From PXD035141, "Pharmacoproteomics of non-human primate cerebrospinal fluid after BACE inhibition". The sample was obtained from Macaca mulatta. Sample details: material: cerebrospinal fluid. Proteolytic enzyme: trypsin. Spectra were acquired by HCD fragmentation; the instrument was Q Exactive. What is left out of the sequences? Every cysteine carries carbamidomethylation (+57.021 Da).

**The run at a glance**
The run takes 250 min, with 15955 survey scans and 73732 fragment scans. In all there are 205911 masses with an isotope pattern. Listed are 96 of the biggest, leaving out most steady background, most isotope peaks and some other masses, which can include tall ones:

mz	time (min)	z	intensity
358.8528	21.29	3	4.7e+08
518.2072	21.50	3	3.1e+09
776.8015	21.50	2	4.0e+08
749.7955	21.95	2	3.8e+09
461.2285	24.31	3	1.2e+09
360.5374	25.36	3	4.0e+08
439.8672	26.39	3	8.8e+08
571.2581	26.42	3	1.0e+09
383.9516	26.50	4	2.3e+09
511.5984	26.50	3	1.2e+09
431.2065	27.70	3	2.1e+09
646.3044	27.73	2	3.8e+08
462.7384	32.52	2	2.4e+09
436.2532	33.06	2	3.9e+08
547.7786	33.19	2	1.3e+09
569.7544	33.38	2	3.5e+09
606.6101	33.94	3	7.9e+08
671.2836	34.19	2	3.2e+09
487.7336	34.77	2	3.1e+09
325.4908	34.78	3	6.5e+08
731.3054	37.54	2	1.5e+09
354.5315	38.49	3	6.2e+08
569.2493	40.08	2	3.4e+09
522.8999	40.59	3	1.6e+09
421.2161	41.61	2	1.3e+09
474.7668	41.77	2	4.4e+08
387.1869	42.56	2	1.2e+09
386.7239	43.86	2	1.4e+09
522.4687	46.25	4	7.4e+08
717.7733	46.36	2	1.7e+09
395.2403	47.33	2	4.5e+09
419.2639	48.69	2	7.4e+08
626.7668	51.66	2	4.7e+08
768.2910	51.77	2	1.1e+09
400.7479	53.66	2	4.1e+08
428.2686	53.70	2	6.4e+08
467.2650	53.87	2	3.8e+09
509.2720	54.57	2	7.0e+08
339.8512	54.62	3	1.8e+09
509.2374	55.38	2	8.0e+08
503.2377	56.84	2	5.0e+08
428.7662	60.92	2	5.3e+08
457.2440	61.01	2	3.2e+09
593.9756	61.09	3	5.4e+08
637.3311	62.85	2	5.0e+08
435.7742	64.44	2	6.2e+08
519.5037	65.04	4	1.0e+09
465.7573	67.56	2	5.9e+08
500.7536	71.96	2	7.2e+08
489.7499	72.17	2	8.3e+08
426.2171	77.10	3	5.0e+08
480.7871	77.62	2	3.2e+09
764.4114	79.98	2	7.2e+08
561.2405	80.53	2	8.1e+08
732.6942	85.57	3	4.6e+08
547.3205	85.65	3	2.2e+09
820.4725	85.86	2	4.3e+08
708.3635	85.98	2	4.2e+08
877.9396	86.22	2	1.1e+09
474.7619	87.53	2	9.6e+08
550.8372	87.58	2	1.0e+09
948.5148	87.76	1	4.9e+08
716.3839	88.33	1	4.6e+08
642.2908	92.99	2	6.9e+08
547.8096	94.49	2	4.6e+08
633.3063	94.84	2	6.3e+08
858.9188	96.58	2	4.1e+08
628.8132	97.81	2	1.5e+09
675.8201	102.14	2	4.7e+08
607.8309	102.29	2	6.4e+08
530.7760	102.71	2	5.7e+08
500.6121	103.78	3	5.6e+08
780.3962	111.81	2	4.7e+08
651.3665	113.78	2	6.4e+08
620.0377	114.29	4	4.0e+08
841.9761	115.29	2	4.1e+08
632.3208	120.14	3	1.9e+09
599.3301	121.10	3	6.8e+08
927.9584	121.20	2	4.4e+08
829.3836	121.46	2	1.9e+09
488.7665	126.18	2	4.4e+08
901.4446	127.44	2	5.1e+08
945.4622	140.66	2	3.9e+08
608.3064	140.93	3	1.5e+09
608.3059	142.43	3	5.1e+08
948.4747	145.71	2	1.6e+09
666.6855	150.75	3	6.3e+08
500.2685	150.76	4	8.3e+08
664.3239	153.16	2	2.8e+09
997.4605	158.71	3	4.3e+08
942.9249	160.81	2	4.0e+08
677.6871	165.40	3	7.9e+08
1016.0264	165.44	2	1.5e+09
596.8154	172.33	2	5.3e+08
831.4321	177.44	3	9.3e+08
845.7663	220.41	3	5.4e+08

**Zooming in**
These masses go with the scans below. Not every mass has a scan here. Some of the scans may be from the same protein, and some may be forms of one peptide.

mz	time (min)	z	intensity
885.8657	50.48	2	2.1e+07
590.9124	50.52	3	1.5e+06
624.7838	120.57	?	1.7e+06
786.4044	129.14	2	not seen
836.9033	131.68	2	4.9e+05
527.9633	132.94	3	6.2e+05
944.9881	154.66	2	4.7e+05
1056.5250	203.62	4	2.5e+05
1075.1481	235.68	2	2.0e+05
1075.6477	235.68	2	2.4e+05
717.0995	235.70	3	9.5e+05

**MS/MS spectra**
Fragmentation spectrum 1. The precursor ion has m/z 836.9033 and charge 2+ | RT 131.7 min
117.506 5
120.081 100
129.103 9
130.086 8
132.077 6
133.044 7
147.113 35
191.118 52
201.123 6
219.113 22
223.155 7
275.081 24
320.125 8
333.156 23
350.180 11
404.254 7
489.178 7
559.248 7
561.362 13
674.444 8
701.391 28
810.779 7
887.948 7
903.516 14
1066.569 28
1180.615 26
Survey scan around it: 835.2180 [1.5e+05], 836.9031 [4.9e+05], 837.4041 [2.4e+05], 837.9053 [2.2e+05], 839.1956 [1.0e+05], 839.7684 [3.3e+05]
Candidate: FANCNYNDISTLLK 99%
Source protein: CD59 glycoprotein (C14H11orf91, A0A5F8AJX4)
Peaks accounted for:
ion	m/z
immonium F	120.081
y1-H2O	129.103
y1-NH3	130.086
immonium C(cam)	133.044
y1	147.113
a2	191.118
int IS	201.123
b2	219.113
int NC	275.081
b3	333.156
y5	561.362
y6	674.444
y8	903.516
y9	1066.569
y10	1180.615

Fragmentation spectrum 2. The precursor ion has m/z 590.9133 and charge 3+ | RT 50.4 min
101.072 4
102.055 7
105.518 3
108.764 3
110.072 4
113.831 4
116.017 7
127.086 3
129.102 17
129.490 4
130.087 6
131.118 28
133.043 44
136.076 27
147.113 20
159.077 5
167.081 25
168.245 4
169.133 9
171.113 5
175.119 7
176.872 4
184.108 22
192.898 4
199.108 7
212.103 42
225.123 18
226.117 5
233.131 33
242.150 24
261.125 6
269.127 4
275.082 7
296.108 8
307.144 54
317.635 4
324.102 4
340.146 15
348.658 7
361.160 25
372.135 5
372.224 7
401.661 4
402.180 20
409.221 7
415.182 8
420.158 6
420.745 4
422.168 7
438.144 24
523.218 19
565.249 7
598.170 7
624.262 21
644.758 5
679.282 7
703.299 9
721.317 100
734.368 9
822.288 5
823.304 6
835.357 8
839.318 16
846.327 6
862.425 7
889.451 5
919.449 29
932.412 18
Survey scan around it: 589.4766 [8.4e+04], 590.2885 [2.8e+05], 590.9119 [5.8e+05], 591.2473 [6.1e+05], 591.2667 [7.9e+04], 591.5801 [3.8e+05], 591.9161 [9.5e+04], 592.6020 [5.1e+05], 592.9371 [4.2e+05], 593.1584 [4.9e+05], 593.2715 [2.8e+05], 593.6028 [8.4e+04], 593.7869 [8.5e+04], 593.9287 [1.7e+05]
Candidate: LQCYNCPNPTTDCK 99%
Source protein: CD59 glycoprotein (C14H11orf91, A0A5F8AJX4)
Peaks accounted for:
ion	m/z
immonium Q	101.072
y1-H2O	129.102
y1-NH3	130.087
immonium C(cam)	133.043
immonium Y	136.076
y1	147.113
int PT-CO	171.113
int PN-CO	184.108
int PT	199.108
int PN	212.103
b2-NH3	225.123
b2	242.150
int NC	275.082
int CY-CO	296.108
y2	307.144
int CY	324.102
y6++	361.160
int NCP	372.135
b3	402.180
int PTTD	415.182
y3	422.168
int CYN	438.144
y4	523.218
b4	565.249
int CYNC	598.170
y5	624.262
b5	679.282
y6-H2O	703.299
y6	721.317
b6-NH3	822.288
y7	835.357
b6	839.318
y8	932.412

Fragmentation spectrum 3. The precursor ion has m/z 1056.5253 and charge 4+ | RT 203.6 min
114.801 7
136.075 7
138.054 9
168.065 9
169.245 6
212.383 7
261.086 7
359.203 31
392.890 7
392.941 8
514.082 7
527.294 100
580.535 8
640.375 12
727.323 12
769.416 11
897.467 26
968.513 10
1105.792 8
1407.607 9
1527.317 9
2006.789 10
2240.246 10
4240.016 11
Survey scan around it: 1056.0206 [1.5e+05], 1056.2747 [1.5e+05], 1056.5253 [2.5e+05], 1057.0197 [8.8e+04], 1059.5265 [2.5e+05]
Candidate: GIFGDHPGHSYGDLPGPSPSQLFQDSGLLYLAQELPAPSR via the M+2 peak 60%
Source protein: Receptor-type tyrosine-protein phosphatase-like N isoform 1 (PTPRN, H9EW26), if the peptide is right
Peaks accounted for:
ion	m/z
immonium Y	136.075
y3	359.203
y5	527.294
y6	640.375
b14++	727.323
y7	769.416
y8	897.467
y9	968.513

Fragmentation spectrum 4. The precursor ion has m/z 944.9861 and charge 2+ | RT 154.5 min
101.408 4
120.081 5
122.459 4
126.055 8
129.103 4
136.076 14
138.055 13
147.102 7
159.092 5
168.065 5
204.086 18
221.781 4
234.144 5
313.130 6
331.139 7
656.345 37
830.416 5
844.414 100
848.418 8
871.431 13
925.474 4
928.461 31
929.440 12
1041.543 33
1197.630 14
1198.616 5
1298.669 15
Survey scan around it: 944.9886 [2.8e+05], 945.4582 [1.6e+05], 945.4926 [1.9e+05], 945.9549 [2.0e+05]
Candidate: GSWFLTGVLGSQPAGGQAR 90%
Source protein: Vitamin K-dependent protein Z (EGK_09477, G7NJN3)
Peaks accounted for:
ion	m/z
immonium F	120.081
immonium W	159.092
b3-H2O	313.130
b3	331.139
y7	656.345
b8-H2O	830.416
b8	848.418
y9	871.431
y10	928.461
y11	1041.543
y13	1197.630
y14	1298.669

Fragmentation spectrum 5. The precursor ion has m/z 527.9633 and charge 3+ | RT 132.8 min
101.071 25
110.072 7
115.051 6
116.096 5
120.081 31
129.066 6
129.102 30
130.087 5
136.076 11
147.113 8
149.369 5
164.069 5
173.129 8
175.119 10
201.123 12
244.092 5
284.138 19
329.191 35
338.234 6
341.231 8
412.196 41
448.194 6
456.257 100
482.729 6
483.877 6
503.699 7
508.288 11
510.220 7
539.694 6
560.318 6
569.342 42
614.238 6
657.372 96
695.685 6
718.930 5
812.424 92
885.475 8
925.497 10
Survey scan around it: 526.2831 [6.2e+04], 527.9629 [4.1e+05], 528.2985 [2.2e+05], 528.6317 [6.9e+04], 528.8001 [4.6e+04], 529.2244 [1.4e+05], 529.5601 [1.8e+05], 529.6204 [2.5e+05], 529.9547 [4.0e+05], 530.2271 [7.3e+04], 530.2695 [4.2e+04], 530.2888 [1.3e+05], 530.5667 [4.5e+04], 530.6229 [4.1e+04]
Candidate: RALDLQDLPWQVK 99%
Source protein: Vitamin K-dependent protein Z (EGK_09477, G7NJN3)
Peaks accounted for:
ion	m/z
immonium Q	101.071
y1-H2O	129.102
y1-NH3	130.087
y1	147.113
int QD	244.092
int PW	284.138
y5++	329.191
b3	341.231
int PWQ	412.196
b4	456.257
y4	560.318
b5	569.342
y5	657.372
b7	812.424
y7	885.475
b8	925.497

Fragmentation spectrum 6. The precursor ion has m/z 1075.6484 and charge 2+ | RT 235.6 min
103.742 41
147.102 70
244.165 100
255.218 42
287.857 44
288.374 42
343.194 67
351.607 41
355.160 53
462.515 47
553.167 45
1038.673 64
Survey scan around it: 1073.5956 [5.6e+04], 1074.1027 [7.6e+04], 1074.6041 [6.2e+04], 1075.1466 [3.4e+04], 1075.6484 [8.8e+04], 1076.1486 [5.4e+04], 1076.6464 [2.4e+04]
Candidate: unknown

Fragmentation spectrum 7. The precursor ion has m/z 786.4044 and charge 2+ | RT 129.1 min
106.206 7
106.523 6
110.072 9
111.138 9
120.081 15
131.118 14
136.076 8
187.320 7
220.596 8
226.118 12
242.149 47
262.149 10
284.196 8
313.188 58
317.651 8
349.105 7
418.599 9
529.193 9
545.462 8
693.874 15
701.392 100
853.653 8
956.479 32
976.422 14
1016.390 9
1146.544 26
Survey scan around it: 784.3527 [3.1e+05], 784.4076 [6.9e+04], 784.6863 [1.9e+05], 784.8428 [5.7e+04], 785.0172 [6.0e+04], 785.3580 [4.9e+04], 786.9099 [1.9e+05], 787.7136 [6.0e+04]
Candidate: IQALGLGEDWNVEK 75%
Source protein: Procollagen-lysine,2-oxoglutarate 5-dioxygenase 1 (EGK_00241, G7MGW2), if the peptide is right
Peaks accounted for:
ion	m/z
b2	242.149
int LGL	284.196
b3	313.188
y8	976.422
y10	1146.544

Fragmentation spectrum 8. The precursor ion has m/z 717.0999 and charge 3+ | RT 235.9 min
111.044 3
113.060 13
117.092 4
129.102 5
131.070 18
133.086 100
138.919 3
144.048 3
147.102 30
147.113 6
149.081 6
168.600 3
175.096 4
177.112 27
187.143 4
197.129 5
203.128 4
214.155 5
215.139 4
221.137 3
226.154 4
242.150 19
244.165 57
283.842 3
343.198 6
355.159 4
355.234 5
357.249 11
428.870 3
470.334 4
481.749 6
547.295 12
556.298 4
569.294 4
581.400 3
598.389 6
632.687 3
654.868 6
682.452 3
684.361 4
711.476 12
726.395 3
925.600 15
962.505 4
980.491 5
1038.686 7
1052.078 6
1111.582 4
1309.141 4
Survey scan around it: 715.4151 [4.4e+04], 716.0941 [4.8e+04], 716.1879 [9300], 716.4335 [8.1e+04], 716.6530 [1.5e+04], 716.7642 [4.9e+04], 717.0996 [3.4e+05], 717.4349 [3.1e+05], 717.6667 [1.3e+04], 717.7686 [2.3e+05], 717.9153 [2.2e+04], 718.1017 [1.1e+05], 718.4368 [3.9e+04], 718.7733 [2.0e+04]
Candidate: QLTPEQLSTLLTLLQLLPK 99%
Source protein: Receptor-type tyrosine-protein phosphatase-like N isoform 1 (PTPRN, H9EW26)
Peaks accounted for:
ion	m/z
y1-H2O	129.102
y1	147.113
a2	214.155
y2-H2O	226.154
b2	242.150
y2	244.165
b3	343.198
int PEQ	355.159
int LLQ	355.234
y3	357.249
y4	470.334
b5	569.294
y5	598.389
y6	711.476
y8	925.600
b9-H2O	980.491
y9	1038.686
b10	1111.582

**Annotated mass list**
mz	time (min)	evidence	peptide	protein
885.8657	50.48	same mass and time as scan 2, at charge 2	LQCYNCPNPTTDCK	C14H11orf91
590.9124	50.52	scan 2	LQCYNCPNPTTDCK	C14H11orf91
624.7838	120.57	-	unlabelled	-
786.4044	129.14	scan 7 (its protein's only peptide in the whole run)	IQALGLGEDWNVEK (uncertain)	Procollagen-lysine,2-oxoglutarate 5-dioxygenase 1 (G7MGW2), if the peptide is right (rests on one peptide)
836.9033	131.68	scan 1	FANCNYNDISTLLK	C14H11orf91
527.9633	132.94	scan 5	RALDLQDLPWQVK	Vitamin K-dependent protein Z (G7NJN3)
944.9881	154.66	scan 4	GSWFLTGVLGSQPAGGQAR	Vitamin K-dependent protein Z (G7NJN3)
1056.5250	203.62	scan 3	GIFGDHPGHSYGDLPGPSPSQLFQDSGLLYLAQELPAPSR via the M+2 peak (uncertain)	PTPRN, if the peptide is right
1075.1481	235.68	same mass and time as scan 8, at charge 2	QLTPEQLSTLLTLLQLLPK	PTPRN
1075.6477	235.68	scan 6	unlabelled	-
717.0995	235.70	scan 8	QLTPEQLSTLLTLLQLLPK	PTPRN

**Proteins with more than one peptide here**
- Scans 1 and 2: 2 peptides of CD59 glycoprotein (C14H11orf91, A0A5F8AJX4). These scans cover residues 92-105 and 133-146 of its 194 residues.
- Scans 4 and 5: 2 peptides of Vitamin K-dependent protein Z (EGK_09477, G7NJN3). These scans cover residues 205-217 and 387-405 of its 424 residues.